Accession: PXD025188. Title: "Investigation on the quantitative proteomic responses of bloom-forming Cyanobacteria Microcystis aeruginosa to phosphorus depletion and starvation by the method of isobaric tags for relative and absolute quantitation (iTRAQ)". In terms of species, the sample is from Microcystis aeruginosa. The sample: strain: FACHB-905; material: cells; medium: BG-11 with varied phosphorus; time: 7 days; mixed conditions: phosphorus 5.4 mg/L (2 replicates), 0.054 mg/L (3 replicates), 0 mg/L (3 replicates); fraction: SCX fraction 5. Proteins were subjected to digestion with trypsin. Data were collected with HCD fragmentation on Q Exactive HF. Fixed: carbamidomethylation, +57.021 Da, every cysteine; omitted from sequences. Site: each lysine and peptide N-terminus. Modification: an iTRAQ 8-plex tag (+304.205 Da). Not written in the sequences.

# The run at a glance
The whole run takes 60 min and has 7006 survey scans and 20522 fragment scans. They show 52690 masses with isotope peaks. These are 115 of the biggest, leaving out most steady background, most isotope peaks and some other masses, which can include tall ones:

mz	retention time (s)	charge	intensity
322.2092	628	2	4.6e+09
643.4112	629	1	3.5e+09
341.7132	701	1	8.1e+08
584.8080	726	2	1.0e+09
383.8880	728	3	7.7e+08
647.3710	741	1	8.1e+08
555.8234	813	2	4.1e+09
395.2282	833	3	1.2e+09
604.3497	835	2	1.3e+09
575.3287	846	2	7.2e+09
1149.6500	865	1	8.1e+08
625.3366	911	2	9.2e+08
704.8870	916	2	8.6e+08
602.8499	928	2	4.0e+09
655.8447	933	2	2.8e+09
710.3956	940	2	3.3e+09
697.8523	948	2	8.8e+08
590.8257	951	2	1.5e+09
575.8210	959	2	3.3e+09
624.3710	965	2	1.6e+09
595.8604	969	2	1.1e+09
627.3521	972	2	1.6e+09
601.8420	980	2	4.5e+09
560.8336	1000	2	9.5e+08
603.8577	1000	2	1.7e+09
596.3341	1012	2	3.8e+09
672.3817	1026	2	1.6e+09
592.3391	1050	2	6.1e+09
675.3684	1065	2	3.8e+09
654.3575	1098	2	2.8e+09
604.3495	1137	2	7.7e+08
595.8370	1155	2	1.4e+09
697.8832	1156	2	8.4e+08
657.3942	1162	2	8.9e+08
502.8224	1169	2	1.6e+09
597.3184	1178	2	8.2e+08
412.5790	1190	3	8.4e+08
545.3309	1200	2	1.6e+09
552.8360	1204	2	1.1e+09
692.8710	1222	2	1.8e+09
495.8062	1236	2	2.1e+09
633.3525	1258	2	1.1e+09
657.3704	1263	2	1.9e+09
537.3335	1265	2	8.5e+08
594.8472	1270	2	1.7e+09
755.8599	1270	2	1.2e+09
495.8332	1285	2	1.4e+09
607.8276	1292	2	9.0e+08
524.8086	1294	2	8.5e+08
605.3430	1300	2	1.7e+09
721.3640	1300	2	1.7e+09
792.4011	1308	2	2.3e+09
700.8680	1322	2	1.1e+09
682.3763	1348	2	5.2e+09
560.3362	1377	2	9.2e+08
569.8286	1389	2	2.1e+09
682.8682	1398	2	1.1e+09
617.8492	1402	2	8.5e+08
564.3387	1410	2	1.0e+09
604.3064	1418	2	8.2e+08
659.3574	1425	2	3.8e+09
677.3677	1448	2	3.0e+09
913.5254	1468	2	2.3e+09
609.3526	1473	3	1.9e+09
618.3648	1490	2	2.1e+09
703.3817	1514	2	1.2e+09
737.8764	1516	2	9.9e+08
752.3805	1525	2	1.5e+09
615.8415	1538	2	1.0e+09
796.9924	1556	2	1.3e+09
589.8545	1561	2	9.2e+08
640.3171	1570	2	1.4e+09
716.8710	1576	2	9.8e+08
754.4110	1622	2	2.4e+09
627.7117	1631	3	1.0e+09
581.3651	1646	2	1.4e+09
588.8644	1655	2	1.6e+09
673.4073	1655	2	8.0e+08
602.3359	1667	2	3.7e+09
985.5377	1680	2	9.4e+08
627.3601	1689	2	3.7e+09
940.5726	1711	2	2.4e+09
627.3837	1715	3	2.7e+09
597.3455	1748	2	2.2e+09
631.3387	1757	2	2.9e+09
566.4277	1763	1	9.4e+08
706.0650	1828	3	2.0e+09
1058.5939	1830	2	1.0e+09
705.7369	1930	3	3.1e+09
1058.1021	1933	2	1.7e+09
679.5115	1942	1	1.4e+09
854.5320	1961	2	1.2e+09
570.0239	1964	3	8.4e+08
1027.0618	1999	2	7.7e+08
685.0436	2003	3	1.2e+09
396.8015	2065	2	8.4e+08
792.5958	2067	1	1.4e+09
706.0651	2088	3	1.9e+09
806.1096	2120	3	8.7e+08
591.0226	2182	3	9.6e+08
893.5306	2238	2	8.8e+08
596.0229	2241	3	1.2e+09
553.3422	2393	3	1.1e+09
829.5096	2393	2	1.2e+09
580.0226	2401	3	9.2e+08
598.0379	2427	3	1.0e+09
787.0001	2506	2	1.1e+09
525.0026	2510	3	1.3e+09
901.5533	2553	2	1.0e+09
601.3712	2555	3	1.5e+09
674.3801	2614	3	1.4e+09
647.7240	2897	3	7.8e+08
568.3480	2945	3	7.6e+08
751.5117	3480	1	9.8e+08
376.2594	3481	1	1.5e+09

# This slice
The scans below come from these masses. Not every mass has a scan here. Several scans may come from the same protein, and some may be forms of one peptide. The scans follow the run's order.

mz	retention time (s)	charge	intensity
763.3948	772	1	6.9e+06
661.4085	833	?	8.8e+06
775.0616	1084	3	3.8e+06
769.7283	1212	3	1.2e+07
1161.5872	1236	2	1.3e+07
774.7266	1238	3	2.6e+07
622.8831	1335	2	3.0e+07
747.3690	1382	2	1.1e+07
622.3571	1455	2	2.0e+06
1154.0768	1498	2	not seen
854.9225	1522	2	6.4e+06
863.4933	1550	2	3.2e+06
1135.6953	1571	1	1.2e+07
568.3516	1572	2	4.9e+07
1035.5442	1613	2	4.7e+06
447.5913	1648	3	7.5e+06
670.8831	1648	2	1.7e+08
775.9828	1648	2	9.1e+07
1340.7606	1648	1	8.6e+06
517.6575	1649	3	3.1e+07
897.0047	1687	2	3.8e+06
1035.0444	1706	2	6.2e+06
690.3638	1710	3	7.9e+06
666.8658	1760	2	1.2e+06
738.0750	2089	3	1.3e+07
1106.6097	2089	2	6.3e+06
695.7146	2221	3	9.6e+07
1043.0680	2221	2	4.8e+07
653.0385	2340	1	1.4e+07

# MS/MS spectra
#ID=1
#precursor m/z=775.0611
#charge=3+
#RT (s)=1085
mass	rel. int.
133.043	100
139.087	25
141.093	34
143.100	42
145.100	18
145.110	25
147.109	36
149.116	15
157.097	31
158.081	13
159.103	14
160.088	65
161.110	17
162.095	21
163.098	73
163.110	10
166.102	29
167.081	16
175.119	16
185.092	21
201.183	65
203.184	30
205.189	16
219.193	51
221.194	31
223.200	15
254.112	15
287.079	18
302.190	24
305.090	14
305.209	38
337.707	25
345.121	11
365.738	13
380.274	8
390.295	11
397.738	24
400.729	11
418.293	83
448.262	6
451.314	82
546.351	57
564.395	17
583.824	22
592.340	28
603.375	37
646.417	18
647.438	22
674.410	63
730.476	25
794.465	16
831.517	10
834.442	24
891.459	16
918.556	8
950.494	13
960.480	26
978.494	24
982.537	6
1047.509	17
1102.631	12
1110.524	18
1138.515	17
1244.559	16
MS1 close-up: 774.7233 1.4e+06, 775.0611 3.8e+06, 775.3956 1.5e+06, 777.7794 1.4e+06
Matches:
* LQGACGSCPSSTM(+15.99)TLK as its M+1 isotope	0.99
Protein: NifU-like protein (MAE_15560, B0JV44)
Ion assignments:
m/z 133.043: Imm-C(cam)
m/z 287.079: internal-CGS-18
m/z 305.090: internal-CGS
m/z 305.209: intact tag
m/z 345.121: internal-SCP
m/z 390.295: a1
m/z 397.738: y4-18(2+)
m/z 418.293: b1
m/z 448.262: y5-18(2+)
m/z 451.314: y1
m/z 546.351: b2
m/z 564.395: y2
m/z 583.824: y8-18(2+)
m/z 603.375: b3
m/z 646.417: a4
m/z 647.438: y3-18
m/z 674.410: b4
m/z 794.465: y4-18
m/z 834.442: b5
m/z 891.459: b6
m/z 950.494: a7
m/z 960.480: b7-18
m/z 978.494: b7
m/z 982.537: y6-18
m/z 1110.524: a8
m/z 1138.515: b8

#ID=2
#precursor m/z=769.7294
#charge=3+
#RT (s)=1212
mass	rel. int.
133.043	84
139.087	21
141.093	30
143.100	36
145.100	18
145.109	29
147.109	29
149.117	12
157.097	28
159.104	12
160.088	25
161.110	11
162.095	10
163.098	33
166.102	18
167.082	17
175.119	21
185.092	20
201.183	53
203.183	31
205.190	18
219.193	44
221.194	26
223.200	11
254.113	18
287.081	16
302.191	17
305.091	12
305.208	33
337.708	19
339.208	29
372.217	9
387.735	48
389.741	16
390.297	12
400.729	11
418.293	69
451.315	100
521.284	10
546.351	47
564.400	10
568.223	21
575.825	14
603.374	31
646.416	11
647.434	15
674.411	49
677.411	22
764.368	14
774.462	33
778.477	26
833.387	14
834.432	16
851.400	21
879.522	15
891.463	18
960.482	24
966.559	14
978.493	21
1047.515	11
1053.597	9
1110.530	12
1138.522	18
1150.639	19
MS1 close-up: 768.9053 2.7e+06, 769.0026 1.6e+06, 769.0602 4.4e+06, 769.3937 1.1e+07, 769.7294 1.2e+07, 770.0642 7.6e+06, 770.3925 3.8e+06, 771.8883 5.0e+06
Matches:
* LQGACGSCPSSTMTLK as its M+1 isotope	0.99
Protein: NifU-like protein (MAE_15560, B0JV44)
Ion assignments:
m/z 133.043: Imm-C(cam)
m/z 287.081: internal-CGS-18
m/z 305.091: internal-CGS
m/z 305.208: intact tag
m/z 389.741: y4-18(2+)
m/z 390.297: a1
m/z 418.293: b1
m/z 451.315: y1
m/z 546.351: b2
m/z 564.400: y2
m/z 575.825: y8-18(2+)
m/z 603.374: b3
m/z 646.416: a4
m/z 647.434: y3-18
m/z 674.411: b4
m/z 778.477: y4-18
m/z 834.432: b5
m/z 879.522: y5-18
m/z 891.463: b6
m/z 960.482: b7-18
m/z 966.559: y6-18
m/z 978.493: b7
m/z 1110.530: a8
m/z 1138.522: b8
m/z 1150.639: y8-18

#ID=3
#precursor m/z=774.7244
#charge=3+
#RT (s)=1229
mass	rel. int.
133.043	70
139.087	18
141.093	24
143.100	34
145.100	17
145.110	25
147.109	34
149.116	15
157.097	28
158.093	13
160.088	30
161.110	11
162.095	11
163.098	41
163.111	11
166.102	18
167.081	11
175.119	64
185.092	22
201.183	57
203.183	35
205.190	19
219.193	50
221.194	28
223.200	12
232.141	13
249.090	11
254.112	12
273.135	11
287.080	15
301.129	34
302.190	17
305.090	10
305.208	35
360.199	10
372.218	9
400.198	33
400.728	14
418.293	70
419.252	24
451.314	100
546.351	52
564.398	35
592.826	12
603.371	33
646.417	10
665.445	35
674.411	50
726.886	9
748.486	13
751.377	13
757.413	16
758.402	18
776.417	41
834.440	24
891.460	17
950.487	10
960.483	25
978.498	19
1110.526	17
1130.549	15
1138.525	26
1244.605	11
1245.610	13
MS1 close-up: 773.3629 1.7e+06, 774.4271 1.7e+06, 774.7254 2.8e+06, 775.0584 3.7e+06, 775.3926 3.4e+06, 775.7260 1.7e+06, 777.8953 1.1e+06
Matches:
* LQGACGSCPSSTM(+15.99)TLK	0.99
Protein: NifU-like protein (MAE_15560, B0JV44)
Ion assignments:
m/z 133.043: Imm-C(cam)
m/z 287.080: internal-CGS-18
m/z 305.090: internal-CGS
m/z 305.208: intact tag
m/z 418.293: b1
m/z 451.314: y1
m/z 546.351: b2
m/z 564.398: y2
m/z 592.826: y8(2+)
m/z 603.371: b3
m/z 646.417: a4
m/z 665.445: y3
m/z 674.411: b4
m/z 748.486: y4-64
m/z 834.440: b5
m/z 891.460: b6
m/z 960.483: b7-18
m/z 978.498: b7
m/z 1110.526: a8
m/z 1138.525: b8

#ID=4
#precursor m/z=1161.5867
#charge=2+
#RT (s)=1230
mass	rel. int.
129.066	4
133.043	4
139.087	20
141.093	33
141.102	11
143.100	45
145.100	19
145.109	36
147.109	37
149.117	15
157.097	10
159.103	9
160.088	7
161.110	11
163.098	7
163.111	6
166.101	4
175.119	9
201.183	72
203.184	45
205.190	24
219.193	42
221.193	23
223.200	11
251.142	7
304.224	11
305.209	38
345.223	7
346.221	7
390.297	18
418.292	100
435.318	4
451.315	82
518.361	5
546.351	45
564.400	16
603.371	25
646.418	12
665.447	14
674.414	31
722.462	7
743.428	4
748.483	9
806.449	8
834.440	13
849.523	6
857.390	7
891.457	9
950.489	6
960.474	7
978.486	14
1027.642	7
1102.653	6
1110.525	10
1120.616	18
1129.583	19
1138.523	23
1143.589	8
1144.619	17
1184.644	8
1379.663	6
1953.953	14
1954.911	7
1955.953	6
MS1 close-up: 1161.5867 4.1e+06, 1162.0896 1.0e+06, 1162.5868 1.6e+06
The same neutral mass as scan 3, at another charge and at about the same time. Shared peaks include that scan's b4, b5, b6, b7, b8, y1, y2 and y3.
Matches:
* LQGACGSCPSSTM(+15.99)TLK	0.99
Protein: NifU-like protein (MAE_15560, B0JV44)
Ion assignments:
m/z 133.043: Imm-C(cam)
m/z 305.209: intact tag
m/z 390.297: a1
m/z 418.292: b1
m/z 451.315: y1
m/z 518.361: a2
m/z 546.351: b2
m/z 564.400: y2
m/z 603.371: b3
m/z 646.418: a4
m/z 665.447: y3
m/z 674.414: b4
m/z 748.483: y4-64
m/z 806.449: a5
m/z 834.440: b5
m/z 849.523: y5-64
m/z 891.457: b6
m/z 960.474: b7-18
m/z 978.486: b7
m/z 1110.525: a8
m/z 1129.583: parent-64(2+)
m/z 1138.523: b8
m/z 1184.644: y8

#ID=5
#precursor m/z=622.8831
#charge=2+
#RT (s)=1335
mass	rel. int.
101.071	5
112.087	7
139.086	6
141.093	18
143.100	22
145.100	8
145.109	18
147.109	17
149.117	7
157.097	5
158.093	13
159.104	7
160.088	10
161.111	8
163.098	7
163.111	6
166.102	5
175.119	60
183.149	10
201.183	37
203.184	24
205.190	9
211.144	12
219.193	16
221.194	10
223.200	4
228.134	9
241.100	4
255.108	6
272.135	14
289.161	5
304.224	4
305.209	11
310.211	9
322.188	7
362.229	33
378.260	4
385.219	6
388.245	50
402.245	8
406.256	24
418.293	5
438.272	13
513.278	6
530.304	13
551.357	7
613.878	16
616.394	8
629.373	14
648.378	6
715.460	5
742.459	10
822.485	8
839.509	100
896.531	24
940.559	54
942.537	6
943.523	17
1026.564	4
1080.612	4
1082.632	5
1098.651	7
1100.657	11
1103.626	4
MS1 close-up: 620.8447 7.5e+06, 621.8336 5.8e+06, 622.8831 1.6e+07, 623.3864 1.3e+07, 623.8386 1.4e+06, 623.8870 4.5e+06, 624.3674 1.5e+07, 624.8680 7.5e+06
Matches:
* TPLVQLNR	0.99
Protein: Cysteine synthase (cysK, B0JJZ9)
Ion assignments:
m/z 101.071: Imm-Q
m/z 112.087: Imm-R-17
m/z 158.093: y1-17
m/z 175.119: y1
m/z 272.135: y2-17
m/z 289.161: y2
m/z 310.211: internal-PLV
m/z 378.260: a1
m/z 385.219: y3-17
m/z 402.245: y3
m/z 406.256: b1
m/z 438.272: internal-PLVQ
m/z 513.278: y4-17
m/z 530.304: y4
m/z 551.357: internal-PLVQL
m/z 613.878: parent-18(2+)
m/z 616.394: b3
m/z 629.373: y5
m/z 715.460: b4
m/z 742.459: y6
m/z 822.485: y7-17
m/z 839.509: y7

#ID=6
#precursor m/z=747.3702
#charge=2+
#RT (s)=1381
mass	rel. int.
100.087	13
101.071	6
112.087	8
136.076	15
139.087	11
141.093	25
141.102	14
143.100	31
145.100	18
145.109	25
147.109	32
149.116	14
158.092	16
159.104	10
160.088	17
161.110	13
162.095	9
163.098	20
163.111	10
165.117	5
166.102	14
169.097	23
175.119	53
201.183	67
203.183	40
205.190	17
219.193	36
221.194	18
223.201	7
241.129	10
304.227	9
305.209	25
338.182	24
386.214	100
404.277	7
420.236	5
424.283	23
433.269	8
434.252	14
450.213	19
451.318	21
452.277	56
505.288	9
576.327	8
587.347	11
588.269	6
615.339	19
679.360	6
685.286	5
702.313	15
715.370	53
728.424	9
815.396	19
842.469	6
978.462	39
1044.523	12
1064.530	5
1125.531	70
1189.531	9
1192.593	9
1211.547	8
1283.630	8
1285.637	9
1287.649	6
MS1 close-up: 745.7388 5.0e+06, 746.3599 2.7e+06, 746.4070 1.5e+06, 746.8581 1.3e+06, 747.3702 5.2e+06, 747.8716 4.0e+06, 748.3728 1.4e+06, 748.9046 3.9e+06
Matches:
* FYLNSDGAM(+15.99)R	0.99
Protein: Putative modulator of DNA gyrase (MAE_33690, B0JMA6)
Ion assignments:
m/z 112.087: Imm-R-17
m/z 136.076: Imm-Y
m/z 158.092: y1-17
m/z 175.119: y1
m/z 305.209: intact tag
m/z 386.214: y4-64
m/z 424.283: a1
m/z 450.213: y4
m/z 452.277: b1
m/z 587.347: a2
m/z 588.269: y6-64
m/z 615.339: b2
m/z 702.313: y7-64
m/z 715.370: parent-64(2+)
m/z 728.424: b3
m/z 815.396: y8-64
m/z 842.469: b4
m/z 978.462: y9-64
m/z 1044.523: b6

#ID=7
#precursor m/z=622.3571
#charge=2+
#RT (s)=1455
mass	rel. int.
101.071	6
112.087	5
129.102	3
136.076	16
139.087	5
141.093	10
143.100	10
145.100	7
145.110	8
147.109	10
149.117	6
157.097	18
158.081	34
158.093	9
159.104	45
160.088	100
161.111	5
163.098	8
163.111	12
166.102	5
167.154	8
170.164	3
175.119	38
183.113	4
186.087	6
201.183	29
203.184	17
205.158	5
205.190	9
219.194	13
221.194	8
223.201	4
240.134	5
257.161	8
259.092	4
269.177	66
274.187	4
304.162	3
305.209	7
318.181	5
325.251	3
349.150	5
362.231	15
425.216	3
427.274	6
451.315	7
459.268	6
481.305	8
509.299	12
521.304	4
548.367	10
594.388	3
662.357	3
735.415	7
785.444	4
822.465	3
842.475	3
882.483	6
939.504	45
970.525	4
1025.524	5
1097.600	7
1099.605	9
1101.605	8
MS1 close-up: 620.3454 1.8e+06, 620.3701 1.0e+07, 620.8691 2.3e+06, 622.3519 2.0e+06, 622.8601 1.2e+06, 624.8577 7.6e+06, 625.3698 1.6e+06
Matches:
* GFLYGQVR	0.99
Protein: Protein nucleotidyltransferase YdiU (ydiU, B0JII3)
Ion assignments:
m/z 101.071: Imm-Q
m/z 112.087: Imm-R-17
m/z 136.076: Imm-Y
m/z 158.093: y1-17
m/z 175.119: y1
m/z 257.161: y2-17
m/z 274.187: y2
m/z 362.231: b1
m/z 459.268: y4
m/z 481.305: a2
m/z 509.299: b2
m/z 594.388: a3
m/z 735.415: y6
m/z 785.444: b4
m/z 842.475: b5
m/z 882.483: y7
m/z 970.525: b6

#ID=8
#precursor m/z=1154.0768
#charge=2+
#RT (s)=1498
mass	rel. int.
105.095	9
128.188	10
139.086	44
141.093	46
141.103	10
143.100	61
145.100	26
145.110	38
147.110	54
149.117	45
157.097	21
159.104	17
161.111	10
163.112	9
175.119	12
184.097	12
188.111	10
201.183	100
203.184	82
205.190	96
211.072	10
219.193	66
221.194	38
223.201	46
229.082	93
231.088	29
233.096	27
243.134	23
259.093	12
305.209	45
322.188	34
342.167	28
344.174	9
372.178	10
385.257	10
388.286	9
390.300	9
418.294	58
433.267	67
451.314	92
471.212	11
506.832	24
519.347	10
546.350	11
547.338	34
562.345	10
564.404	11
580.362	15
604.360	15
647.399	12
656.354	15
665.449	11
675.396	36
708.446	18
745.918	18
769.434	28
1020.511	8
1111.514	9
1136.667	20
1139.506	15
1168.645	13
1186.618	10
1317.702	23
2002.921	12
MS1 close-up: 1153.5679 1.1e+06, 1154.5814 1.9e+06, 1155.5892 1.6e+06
Relative to scan 3, this peptide measures about 15.01 Da lighter. The peaks in common include that scan's b1, y1, y2 and y3.
Matches:
* LQ(+0.98)GACGSCPSSTMTLK	0.99
Protein: NifU-like protein (MAE_15560, B0JV44)
Ion assignments:
m/z 390.300: a1
m/z 418.294: b1
m/z 451.314: y1
m/z 519.347: a2
m/z 547.338: b2
m/z 564.404: y2
m/z 604.360: b3
m/z 647.399: a4
m/z 665.449: y3
m/z 675.396: b4
m/z 1111.514: a8
m/z 1139.506: b8
m/z 1168.645: y8

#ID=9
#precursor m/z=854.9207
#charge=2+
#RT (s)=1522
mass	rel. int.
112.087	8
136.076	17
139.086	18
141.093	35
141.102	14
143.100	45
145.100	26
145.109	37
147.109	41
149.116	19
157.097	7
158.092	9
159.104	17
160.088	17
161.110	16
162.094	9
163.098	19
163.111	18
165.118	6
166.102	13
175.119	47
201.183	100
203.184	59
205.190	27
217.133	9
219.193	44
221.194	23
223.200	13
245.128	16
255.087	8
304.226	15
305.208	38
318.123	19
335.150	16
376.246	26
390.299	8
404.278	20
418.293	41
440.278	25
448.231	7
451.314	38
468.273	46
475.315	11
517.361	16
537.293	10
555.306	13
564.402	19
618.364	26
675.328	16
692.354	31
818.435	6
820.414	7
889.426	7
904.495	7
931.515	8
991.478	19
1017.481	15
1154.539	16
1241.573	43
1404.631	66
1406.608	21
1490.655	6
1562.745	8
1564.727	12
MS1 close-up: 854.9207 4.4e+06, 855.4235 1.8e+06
Matches:
* YSYGNQPFICR	0.99
Protein: Protein nucleotidyltransferase YdiU (ydiU, B0JII3)
Ion assignments:
m/z 112.087: Imm-R-17
m/z 136.076: Imm-Y
m/z 158.092: y1-17
m/z 175.119: y1
m/z 318.123: y2-17
m/z 335.150: y2
m/z 440.278: a1
m/z 448.231: y3
m/z 468.273: b1
m/z 537.293: b2-18
m/z 555.306: b2
m/z 675.328: y5-17
m/z 692.354: y5
m/z 820.414: y6
m/z 889.426: b5
m/z 991.478: y8
m/z 1017.481: b6
m/z 1154.539: y9
m/z 1241.573: y10

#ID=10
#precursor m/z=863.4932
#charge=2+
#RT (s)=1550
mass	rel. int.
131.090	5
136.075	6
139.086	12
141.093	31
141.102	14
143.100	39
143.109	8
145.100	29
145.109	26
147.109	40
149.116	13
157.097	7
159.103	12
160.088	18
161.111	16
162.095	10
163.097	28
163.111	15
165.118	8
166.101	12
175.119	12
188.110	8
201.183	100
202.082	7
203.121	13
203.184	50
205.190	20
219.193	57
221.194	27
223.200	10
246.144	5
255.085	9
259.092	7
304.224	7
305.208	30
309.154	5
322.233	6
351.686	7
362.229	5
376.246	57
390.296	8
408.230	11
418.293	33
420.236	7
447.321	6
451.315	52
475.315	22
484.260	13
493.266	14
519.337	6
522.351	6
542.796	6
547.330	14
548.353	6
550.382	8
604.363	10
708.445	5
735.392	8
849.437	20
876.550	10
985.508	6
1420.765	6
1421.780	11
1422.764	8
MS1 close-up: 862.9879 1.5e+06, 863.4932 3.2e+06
Matches:
* LEGMNPAASVK as its M+1 isotope	0.99
Protein: Cysteine synthase (cysK, B0JJZ9)
Ion assignments:
m/z 305.208: intact tag
m/z 390.296: a1
m/z 418.293: b1
m/z 451.315: y1
m/z 519.337: a2
m/z 547.330: b2
m/z 550.382: y2
m/z 604.363: b3
m/z 708.445: y4
m/z 735.392: b4
m/z 849.437: b5
m/z 876.550: y6

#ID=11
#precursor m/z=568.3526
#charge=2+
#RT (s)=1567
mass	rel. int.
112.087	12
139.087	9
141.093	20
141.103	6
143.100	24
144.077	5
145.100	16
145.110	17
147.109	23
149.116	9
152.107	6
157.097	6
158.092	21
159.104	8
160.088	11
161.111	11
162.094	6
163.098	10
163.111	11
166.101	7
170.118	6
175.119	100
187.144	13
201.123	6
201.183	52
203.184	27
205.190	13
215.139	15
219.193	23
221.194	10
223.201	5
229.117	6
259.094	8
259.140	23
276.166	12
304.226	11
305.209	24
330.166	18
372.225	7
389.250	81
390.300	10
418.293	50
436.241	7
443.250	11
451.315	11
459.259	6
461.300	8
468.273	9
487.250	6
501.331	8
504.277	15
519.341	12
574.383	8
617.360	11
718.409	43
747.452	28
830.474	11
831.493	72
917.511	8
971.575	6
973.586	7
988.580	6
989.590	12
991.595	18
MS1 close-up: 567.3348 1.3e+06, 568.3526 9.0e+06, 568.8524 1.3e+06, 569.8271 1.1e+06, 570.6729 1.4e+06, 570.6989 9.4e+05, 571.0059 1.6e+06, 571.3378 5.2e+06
Matches:
* ITIDITR	0.99
Protein: 7,8-dihydroneopterin aldolase (MAE_02910, B0JMU9)
Ion assignments:
m/z 112.087: Imm-R-17
m/z 158.092: y1-17
m/z 175.119: y1
m/z 259.140: y2-17
m/z 276.166: y2
m/z 330.166: internal-TID
m/z 372.225: y3-17
m/z 389.250: y3
m/z 390.300: a1
m/z 418.293: b1
m/z 443.250: internal-TIDI
m/z 487.250: y4-17
m/z 501.331: b2-18
m/z 504.277: y4
m/z 519.341: b2
m/z 617.360: y5
m/z 718.409: y6
m/z 747.452: b4

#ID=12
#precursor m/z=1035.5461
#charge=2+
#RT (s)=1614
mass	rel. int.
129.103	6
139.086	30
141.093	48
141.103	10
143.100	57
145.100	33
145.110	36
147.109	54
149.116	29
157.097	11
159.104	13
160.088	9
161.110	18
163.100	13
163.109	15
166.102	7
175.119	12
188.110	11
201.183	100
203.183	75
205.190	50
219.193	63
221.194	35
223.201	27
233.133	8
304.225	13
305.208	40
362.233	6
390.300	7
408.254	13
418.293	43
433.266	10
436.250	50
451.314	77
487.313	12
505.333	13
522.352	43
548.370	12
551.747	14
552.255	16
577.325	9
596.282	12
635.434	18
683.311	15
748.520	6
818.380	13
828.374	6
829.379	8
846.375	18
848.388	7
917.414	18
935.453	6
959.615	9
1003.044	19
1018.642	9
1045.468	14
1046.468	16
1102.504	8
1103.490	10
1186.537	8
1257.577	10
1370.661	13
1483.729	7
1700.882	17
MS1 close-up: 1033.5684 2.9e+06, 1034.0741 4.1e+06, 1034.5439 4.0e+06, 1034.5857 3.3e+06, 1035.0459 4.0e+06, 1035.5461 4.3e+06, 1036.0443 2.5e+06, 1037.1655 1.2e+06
Matches:
* MCSYAQGM(+15.99)ALIAK as its M+2 isotope	0.99
Protein: 6-phosphogluconate dehydrogenase, decarboxylating (MAE_15220, B0JV10)
Ion assignments:
m/z 305.208: intact tag
m/z 408.254: a1
m/z 436.250: b1
m/z 451.314: y1
m/z 522.352: y2
m/z 596.282: b2
m/z 635.434: y3
m/z 683.311: b3
m/z 748.520: y4
m/z 818.380: a4
m/z 846.375: b4
m/z 917.414: b5
m/z 959.615: y7-64
m/z 1045.468: b6
m/z 1046.468: b6+i

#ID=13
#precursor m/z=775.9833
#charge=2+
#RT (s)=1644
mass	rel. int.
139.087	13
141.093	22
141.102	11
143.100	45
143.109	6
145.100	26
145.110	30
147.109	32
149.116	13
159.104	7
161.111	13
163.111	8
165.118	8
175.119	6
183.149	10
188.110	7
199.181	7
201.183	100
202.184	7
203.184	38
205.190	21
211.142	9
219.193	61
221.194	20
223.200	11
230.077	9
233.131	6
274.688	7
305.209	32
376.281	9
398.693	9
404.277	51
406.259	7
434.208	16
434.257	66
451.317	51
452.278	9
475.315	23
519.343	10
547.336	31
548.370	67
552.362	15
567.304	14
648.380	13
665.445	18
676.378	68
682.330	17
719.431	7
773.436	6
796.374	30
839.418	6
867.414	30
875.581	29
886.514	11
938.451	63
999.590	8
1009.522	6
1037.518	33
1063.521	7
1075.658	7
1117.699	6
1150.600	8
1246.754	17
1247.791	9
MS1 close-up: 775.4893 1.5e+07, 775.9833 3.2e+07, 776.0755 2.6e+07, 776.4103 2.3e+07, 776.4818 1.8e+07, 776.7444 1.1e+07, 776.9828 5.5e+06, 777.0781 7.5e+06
Matches:
* ELEPILTK	0.99
Protein: 6-phosphogluconate dehydrogenase, decarboxylating (MAE_15220, B0JV10)
Ion assignments:
m/z 305.209: intact tag
m/z 406.259: a1
m/z 434.257: b1
m/z 451.317: y1
m/z 519.343: a2
m/z 547.336: b2
m/z 552.362: y2
m/z 648.380: a3
m/z 665.445: y3
m/z 676.378: b3
m/z 773.436: b4
m/z 875.581: y5
m/z 886.514: b5
m/z 999.590: b6
m/z 1117.699: y7

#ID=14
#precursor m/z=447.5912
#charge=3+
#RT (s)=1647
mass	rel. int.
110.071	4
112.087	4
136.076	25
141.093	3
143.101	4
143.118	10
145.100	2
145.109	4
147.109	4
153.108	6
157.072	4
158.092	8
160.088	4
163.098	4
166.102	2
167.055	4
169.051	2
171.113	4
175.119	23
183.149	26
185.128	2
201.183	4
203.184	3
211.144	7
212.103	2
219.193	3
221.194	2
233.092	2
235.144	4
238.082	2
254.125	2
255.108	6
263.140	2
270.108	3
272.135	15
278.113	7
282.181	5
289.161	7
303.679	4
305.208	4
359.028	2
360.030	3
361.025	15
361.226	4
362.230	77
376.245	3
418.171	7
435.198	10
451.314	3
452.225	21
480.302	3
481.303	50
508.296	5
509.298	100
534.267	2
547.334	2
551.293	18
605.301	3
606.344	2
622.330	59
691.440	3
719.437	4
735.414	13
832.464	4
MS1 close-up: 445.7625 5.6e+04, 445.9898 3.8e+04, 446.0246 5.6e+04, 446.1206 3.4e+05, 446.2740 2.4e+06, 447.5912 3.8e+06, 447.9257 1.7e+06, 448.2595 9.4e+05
Matches:
* GFPIAVYNR	0.99
Protein: 6-phosphogluconate dehydrogenase, decarboxylating (MAE_15220, B0JV10)
Ion assignments:
m/z 112.087: Imm-R-17
m/z 136.076: Imm-Y
m/z 143.118: internal-AV-28
m/z 158.092: y1-17
m/z 171.113: internal-AV
m/z 175.119: y1
m/z 183.149: internal-PI-28
m/z 185.128: internal-IA
m/z 211.144: internal-PI
m/z 235.144: internal-VY-28
m/z 263.140: internal-VY
m/z 272.135: y2-17
m/z 278.113: internal-YN
m/z 282.181: internal-PIA
m/z 289.161: y2
m/z 362.230: b1
m/z 435.198: y3-17
m/z 452.225: y3
m/z 481.303: a2
m/z 509.298: b2
m/z 534.267: y4-17
m/z 551.293: y4
m/z 605.301: y5-17
m/z 606.344: b3
m/z 622.330: y5
m/z 691.440: a4
m/z 719.437: b4
m/z 735.414: y6
m/z 832.464: y7

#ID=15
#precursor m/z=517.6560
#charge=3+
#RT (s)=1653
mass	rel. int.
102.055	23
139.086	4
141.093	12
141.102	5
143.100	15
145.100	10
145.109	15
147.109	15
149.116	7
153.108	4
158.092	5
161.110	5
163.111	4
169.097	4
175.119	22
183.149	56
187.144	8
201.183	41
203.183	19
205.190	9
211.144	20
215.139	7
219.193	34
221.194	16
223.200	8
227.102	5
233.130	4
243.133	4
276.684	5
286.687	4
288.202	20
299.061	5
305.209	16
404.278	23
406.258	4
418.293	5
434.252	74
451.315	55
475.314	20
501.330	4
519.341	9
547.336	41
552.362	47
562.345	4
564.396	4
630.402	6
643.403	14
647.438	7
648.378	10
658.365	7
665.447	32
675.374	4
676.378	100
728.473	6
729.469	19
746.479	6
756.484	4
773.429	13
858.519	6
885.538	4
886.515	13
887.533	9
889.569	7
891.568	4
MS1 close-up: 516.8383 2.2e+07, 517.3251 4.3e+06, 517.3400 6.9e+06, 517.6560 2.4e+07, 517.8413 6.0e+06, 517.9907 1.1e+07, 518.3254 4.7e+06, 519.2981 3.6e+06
The same neutral mass as scan 13, in a different charge state and at about the same time. Recurring here: that scan's b1, b2, b3, b4, b5, y1, y2 and y3.
Matches:
* ELEPILTK	0.99
Protein: 6-phosphogluconate dehydrogenase, decarboxylating (MAE_15220, B0JV10)
Ion assignments:
m/z 102.055: Imm-E
m/z 183.149: internal-PI-28
m/z 187.144: internal-LT-28
m/z 211.144: internal-PI
m/z 215.139: internal-LT
m/z 227.102: internal-EP
m/z 243.133: internal-LE
m/z 276.684: y2(2+)
m/z 305.209: intact tag
m/z 406.258: a1
m/z 434.252: b1
m/z 451.315: y1
m/z 519.341: a2
m/z 547.336: b2
m/z 552.362: y2
m/z 647.438: y3-18
m/z 648.378: a3
m/z 658.365: b3-18
m/z 665.447: y3
m/z 676.378: b3
m/z 773.429: b4
m/z 858.519: a5
m/z 886.515: b5

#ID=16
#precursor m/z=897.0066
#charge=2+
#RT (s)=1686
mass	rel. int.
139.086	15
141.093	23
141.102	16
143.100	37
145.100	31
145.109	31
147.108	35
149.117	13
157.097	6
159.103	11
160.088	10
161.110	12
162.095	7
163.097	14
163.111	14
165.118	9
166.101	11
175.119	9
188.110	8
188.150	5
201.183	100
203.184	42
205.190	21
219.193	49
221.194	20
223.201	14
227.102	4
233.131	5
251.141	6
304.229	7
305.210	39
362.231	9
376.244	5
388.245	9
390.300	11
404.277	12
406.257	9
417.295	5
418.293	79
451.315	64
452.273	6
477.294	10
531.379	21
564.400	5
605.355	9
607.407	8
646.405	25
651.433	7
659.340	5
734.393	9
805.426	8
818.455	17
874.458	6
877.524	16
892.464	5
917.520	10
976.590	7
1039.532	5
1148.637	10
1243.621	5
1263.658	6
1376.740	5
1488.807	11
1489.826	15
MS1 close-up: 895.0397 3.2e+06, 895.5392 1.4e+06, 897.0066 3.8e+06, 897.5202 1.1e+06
Matches:
* TAQEASFFGVK	0.90
Protein: Putative modulator of DNA gyrase (MAE_33690, B0JMA6)
Ion assignments:
m/z 305.210: intact tag
m/z 406.257: b1
m/z 451.315: y1
m/z 477.294: b2
m/z 605.355: b3
m/z 607.407: y3
m/z 734.393: b4
m/z 805.426: b5
m/z 874.458: b6-18
m/z 892.464: b6
m/z 1039.532: b7
m/z 1243.621: b9

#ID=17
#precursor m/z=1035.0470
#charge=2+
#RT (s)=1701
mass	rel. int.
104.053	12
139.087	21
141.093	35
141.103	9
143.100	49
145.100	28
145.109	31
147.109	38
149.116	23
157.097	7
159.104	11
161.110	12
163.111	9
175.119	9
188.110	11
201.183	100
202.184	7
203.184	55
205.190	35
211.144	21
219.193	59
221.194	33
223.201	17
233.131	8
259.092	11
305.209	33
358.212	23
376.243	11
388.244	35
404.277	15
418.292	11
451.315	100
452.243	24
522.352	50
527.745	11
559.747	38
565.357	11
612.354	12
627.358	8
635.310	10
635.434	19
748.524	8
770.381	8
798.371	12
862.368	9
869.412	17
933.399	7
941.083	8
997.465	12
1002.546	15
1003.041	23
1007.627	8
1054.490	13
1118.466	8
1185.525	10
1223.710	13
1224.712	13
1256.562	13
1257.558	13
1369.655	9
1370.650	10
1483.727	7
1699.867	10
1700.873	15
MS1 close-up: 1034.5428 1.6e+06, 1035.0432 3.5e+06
Matches:
* M(+15.99)CSYAQGMALIAK as its M+1 isotope	0.99
Protein: 6-phosphogluconate dehydrogenase, decarboxylating (MAE_15220, B0JV10)
Ion assignments:
m/z 104.053: Imm-M
m/z 305.209: intact tag
m/z 451.315: y1
m/z 452.243: b1
m/z 522.352: y2
m/z 635.310: b3-64
m/z 635.434: y3
m/z 748.524: y4
m/z 798.371: b4-64
m/z 862.368: b4
m/z 869.412: b5-64
m/z 933.399: b5
m/z 997.465: b6-64
m/z 1002.546: parent-64(2+)
m/z 1003.041: parent-64(2+)+i
m/z 1007.627: y7
m/z 1054.490: b7-64
m/z 1118.466: b7
m/z 1185.525: b8-64
m/z 1256.562: b9-64
m/z 1257.558: b9-64+i

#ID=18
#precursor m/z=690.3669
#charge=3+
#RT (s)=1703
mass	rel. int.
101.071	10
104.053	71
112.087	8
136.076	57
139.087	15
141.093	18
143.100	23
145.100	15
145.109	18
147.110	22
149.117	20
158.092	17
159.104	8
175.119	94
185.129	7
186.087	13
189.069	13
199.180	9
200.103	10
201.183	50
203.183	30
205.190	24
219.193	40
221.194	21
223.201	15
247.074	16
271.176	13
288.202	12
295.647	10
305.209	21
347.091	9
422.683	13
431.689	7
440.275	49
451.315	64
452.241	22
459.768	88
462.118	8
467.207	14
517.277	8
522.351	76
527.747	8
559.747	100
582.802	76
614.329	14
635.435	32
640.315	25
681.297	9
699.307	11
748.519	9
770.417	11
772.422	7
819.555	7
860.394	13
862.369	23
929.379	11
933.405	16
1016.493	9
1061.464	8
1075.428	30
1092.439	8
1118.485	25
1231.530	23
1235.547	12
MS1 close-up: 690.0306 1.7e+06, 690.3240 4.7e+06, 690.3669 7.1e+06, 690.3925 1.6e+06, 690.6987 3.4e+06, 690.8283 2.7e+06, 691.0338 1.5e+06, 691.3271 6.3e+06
Matches:
* M(+15.99)CSYAQGMALIAK as its M+1 isotope	0.99
Protein: 6-phosphogluconate dehydrogenase, decarboxylating (MAE_15220, B0JV10)
Ion assignments:
m/z 101.071: Imm-Q
m/z 104.053: Imm-M
m/z 136.076: Imm-Y
m/z 305.209: intact tag
m/z 451.315: y1
m/z 452.241: b1
m/z 522.351: y2
m/z 635.435: y3
m/z 681.297: b3-18
m/z 699.307: b3
m/z 748.519: y4
m/z 819.555: y5
m/z 862.369: b4
m/z 933.405: b5
m/z 1061.464: b6
m/z 1118.485: b7

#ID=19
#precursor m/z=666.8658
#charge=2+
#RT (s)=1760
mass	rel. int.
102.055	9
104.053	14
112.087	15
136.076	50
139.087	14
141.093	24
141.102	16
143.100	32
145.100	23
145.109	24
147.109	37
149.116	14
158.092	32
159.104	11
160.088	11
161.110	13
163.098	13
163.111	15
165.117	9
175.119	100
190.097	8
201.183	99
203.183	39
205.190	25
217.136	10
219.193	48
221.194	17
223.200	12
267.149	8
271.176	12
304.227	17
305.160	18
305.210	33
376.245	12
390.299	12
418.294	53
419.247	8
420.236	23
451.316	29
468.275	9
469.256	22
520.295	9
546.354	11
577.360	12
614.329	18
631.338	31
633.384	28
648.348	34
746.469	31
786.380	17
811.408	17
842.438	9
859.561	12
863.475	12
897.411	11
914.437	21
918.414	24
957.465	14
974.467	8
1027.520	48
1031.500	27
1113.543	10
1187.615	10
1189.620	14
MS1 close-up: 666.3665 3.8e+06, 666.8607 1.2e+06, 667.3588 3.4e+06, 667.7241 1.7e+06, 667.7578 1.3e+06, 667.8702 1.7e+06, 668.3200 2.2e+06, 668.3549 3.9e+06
Matches:
* LQSTEFFR as its M+1 isotope	0.95
Protein: NAD kinase (nadK, B0JPI3)
Ion assignments:
m/z 102.055: Imm-E
m/z 112.087: Imm-R-17
m/z 158.092: y1-17
m/z 175.119: y1
m/z 305.160: y2-17
m/z 305.210: intact tag
m/z 390.299: a1
m/z 418.294: b1
m/z 469.256: y3
m/z 546.354: b2
m/z 633.384: b3
m/z 786.380: y6
m/z 863.475: b5
m/z 897.411: y7-17
m/z 914.437: y7

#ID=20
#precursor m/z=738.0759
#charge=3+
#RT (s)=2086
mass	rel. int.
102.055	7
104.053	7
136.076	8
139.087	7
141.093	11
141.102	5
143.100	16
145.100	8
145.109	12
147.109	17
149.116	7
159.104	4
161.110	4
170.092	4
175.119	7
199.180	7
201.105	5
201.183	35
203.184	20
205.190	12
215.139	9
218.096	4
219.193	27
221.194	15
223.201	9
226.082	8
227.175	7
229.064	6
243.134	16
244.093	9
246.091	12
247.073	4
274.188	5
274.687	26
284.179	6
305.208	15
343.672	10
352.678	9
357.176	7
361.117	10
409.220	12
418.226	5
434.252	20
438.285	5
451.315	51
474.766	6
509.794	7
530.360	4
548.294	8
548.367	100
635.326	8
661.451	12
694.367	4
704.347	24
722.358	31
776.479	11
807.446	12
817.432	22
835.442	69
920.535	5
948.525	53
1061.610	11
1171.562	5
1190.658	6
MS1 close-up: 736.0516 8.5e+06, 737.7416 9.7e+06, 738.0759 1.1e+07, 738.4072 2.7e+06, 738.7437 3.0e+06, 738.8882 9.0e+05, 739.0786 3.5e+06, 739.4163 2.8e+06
Matches:
* ENSSLILENMDLPK as its M+1 isotope	0.98
Protein: Protein nucleotidyltransferase YdiU (ydiU, B0JII3)
Ion assignments:
m/z 102.055: Imm-E
m/z 104.053: Imm-M
m/z 199.180: internal-LI-28
m/z 215.139: internal-LE-28
m/z 218.096: internal-NM-28
m/z 226.082: internal-EN-18
m/z 227.175: internal-LI
m/z 243.134: internal-LE
m/z 244.093: internal-EN
m/z 246.091: internal-NM
m/z 247.073: internal-MD
m/z 274.687: y2(2+)
m/z 305.208: intact tag
m/z 357.176: internal-LEN
m/z 361.117: internal-NMD
m/z 434.252: b1
m/z 451.315: y1
m/z 530.360: y2-18
m/z 548.294: b2
m/z 548.367: y2
m/z 635.326: b3
m/z 661.451: y3
m/z 694.367: a4
m/z 704.347: b4-18
m/z 722.358: b4
m/z 776.479: y4
m/z 807.446: a5
m/z 817.432: b5-18
m/z 835.442: b5
m/z 920.535: a6
m/z 948.525: b6
m/z 1061.610: b7
m/z 1190.658: b8

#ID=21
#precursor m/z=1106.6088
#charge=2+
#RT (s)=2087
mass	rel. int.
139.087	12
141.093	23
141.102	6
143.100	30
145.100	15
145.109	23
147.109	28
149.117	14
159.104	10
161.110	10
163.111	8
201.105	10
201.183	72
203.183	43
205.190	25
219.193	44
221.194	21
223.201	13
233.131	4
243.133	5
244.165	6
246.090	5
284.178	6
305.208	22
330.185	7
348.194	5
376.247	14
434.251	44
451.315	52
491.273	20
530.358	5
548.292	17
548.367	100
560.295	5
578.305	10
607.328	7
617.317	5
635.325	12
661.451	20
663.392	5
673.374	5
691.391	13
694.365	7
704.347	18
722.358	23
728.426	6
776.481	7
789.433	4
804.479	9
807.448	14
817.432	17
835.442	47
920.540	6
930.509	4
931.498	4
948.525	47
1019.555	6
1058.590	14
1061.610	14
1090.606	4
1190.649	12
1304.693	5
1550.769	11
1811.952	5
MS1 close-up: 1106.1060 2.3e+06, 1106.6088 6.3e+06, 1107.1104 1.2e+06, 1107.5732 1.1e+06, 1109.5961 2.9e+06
Matches:
* ENSSLILENMDLPK as its M+1 isotope	0.99
Protein: Protein nucleotidyltransferase YdiU (ydiU, B0JII3)
Ion assignments:
m/z 243.133: internal-LE
m/z 246.090: internal-NM
m/z 305.208: intact tag
m/z 434.251: b1
m/z 451.315: y1
m/z 530.358: y2-18
m/z 548.292: b2
m/z 548.367: y2
m/z 607.328: a3
m/z 617.317: b3-18
m/z 635.325: b3
m/z 661.451: y3
m/z 694.365: a4
m/z 704.347: b4-18
m/z 722.358: b4
m/z 776.481: y4
m/z 807.448: a5
m/z 817.432: b5-18
m/z 835.442: b5
m/z 930.509: b6-18
m/z 931.498: b6-17
m/z 948.525: b6
m/z 1061.610: b7
m/z 1190.649: b8
m/z 1304.693: b9
m/z 1550.769: b11

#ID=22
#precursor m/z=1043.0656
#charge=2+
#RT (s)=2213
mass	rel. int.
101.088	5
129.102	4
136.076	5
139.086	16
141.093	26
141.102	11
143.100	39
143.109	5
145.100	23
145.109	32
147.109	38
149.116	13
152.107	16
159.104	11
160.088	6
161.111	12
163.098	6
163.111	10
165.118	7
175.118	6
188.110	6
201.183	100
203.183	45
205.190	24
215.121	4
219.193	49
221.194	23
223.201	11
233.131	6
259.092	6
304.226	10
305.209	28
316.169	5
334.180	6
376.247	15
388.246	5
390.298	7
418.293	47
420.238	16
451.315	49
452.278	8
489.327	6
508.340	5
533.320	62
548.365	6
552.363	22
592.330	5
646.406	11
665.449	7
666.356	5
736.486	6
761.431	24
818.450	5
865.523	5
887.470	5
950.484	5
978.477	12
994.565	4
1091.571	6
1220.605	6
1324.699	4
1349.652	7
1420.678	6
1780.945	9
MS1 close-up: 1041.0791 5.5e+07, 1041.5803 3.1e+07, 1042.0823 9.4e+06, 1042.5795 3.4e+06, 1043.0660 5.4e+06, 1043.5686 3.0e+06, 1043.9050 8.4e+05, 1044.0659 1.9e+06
Matches:
* LDIDGCIEEAITK	0.99
Protein: Putative modulator of DNA gyrase (MAE_33690, B0JMA6)
Ion assignments:
m/z 305.209: intact tag
m/z 390.298: a1
m/z 418.293: b1
m/z 451.315: y1
m/z 533.320: b2
m/z 552.363: y2
m/z 646.406: b3
m/z 665.449: y3
m/z 736.486: y4
m/z 761.431: b4
m/z 818.450: b5
m/z 865.523: y5
m/z 950.484: a6
m/z 978.477: b6
m/z 994.565: y6
m/z 1091.571: b7
m/z 1220.605: b8
m/z 1324.699: y9
m/z 1349.652: b9
m/z 1420.678: b10

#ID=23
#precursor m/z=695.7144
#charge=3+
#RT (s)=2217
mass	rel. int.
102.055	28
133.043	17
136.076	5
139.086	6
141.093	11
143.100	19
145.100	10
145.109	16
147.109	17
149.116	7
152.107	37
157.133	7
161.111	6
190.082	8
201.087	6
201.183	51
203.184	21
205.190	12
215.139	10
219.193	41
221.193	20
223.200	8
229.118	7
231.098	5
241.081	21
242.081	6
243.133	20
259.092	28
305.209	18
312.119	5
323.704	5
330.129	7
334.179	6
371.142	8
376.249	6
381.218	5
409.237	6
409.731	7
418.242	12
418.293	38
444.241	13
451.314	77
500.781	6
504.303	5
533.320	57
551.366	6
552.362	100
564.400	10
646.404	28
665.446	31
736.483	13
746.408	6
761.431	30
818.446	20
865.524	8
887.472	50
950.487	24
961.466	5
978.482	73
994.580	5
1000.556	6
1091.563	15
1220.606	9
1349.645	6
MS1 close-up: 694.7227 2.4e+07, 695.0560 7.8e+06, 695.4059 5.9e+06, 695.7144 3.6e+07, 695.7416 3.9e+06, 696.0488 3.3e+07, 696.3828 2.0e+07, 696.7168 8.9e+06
Same neutral mass as scan 22, at another charge and at about the same time. The peaks in common include scan 22's b7, b8, b9, y1, y2, y3, y4 and y5.
Matches:
* LDIDGCIEEAITK	0.99
Protein: Putative modulator of DNA gyrase (MAE_33690, B0JMA6)
Ion assignments:
m/z 102.055: Imm-E
m/z 133.043: Imm-C(cam)
m/z 201.087: internal-EA
m/z 215.139: internal-IT
m/z 229.118: internal-DI
m/z 231.098: internal-EE-28
m/z 241.081: internal-EE-18
m/z 243.133: internal-IE
m/z 259.092: internal-EE
m/z 305.209: intact tag
m/z 312.119: internal-EEA-18
m/z 330.129: internal-EEA
m/z 418.293: b1
m/z 451.314: y1
m/z 533.320: b2
m/z 552.362: y2
m/z 646.404: b3
m/z 665.446: y3
m/z 736.483: y4
m/z 761.431: b4
m/z 818.446: b5
m/z 865.524: y5
m/z 950.487: a6
m/z 978.482: b6
m/z 1091.563: b7
m/z 1220.606: b8
m/z 1349.645: b9

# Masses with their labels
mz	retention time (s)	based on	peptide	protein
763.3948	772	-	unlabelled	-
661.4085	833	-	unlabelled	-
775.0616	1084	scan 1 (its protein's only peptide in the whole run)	LQGACGSCPSSTM(+15.99)TLK as its M+1 isotope	NifU-like protein (B0JV44) (rests on one peptide)
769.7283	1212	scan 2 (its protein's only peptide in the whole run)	LQGACGSCPSSTMTLK as its M+1 isotope	NifU-like protein (B0JV44) (rests on one peptide)
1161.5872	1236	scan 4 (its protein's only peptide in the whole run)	LQGACGSCPSSTM(+15.99)TLK	NifU-like protein (B0JV44) (rests on one peptide)
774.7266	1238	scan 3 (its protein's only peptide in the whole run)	LQGACGSCPSSTM(+15.99)TLK	NifU-like protein (B0JV44) (rests on one peptide)
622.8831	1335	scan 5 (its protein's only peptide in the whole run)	TPLVQLNR	cysK (rests on one peptide)
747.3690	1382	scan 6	FYLNSDGAM(+15.99)R	Putative modulator of DNA gyrase (B0JMA6)
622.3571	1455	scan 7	GFLYGQVR	ydiU
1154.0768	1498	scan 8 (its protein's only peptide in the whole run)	LQ(+0.98)GACGSCPSSTMTLK	NifU-like protein (B0JV44) (rests on one peptide)
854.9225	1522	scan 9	YSYGNQPFICR	ydiU
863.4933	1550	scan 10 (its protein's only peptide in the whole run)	LEGMNPAASVK as its M+1 isotope	cysK (rests on one peptide)
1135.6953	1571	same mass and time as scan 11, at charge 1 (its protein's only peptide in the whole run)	ITIDITR	7,8-dihydroneopterin aldolase (B0JMU9) (rests on one peptide)
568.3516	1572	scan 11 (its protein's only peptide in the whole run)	ITIDITR	7,8-dihydroneopterin aldolase (B0JMU9) (rests on one peptide)
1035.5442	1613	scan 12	MCSYAQGM(+15.99)ALIAK as its M+2 isotope	6-phosphogluconate dehydrogenase, decarboxylating (B0JV10)
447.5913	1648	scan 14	GFPIAVYNR	6-phosphogluconate dehydrogenase, decarboxylating (B0JV10)
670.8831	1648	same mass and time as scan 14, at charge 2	GFPIAVYNR	6-phosphogluconate dehydrogenase, decarboxylating (B0JV10)
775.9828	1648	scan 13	ELEPILTK	6-phosphogluconate dehydrogenase, decarboxylating (B0JV10)
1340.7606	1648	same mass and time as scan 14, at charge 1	GFPIAVYNR	6-phosphogluconate dehydrogenase, decarboxylating (B0JV10)
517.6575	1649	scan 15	ELEPILTK	6-phosphogluconate dehydrogenase, decarboxylating (B0JV10)
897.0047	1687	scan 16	TAQEASFFGVK	Putative modulator of DNA gyrase (B0JMA6)
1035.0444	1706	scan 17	M(+15.99)CSYAQGMALIAK as its M+1 isotope	6-phosphogluconate dehydrogenase, decarboxylating (B0JV10)
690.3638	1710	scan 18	M(+15.99)CSYAQGMALIAK as its M+1 isotope	6-phosphogluconate dehydrogenase, decarboxylating (B0JV10)
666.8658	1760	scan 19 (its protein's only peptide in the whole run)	LQSTEFFR as its M+1 isotope	nadK (rests on one peptide)
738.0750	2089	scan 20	ENSSLILENMDLPK as its M+1 isotope	ydiU
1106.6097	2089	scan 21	ENSSLILENMDLPK as its M+1 isotope	ydiU
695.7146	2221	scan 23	LDIDGCIEEAITK	Putative modulator of DNA gyrase (B0JMA6)
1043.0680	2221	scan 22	LDIDGCIEEAITK	Putative modulator of DNA gyrase (B0JMA6)
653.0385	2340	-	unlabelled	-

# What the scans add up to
- Scans 5 and 10: 2 peptides of Cysteine synthase (cysK, B0JJZ9). These scans cover residues 14-21 and 36-46 of its 319 residues.
- Scans 6, 16, 22 and 23: 3 peptides of Putative modulator of DNA gyrase (MAE_33690, B0JMA6). These scans cover residues 83-93, 157-166 and 203-215 of its 447 residues.
- Scans 7, 9, 20 and 21: 3 peptides of Protein nucleotidyltransferase YdiU (ydiU, B0JII3). These scans cover residues 97-104, 294-304 and 391-404 of its 474 residues.
- Scans 12, 13, 14, 15, 17 and 18: 3 peptides of 6-phosphogluconate dehydrogenase, decarboxylating (MAE_15220, B0JV10). These scans cover residues 26-34, 153-160 and 333-345 of its 475 residues.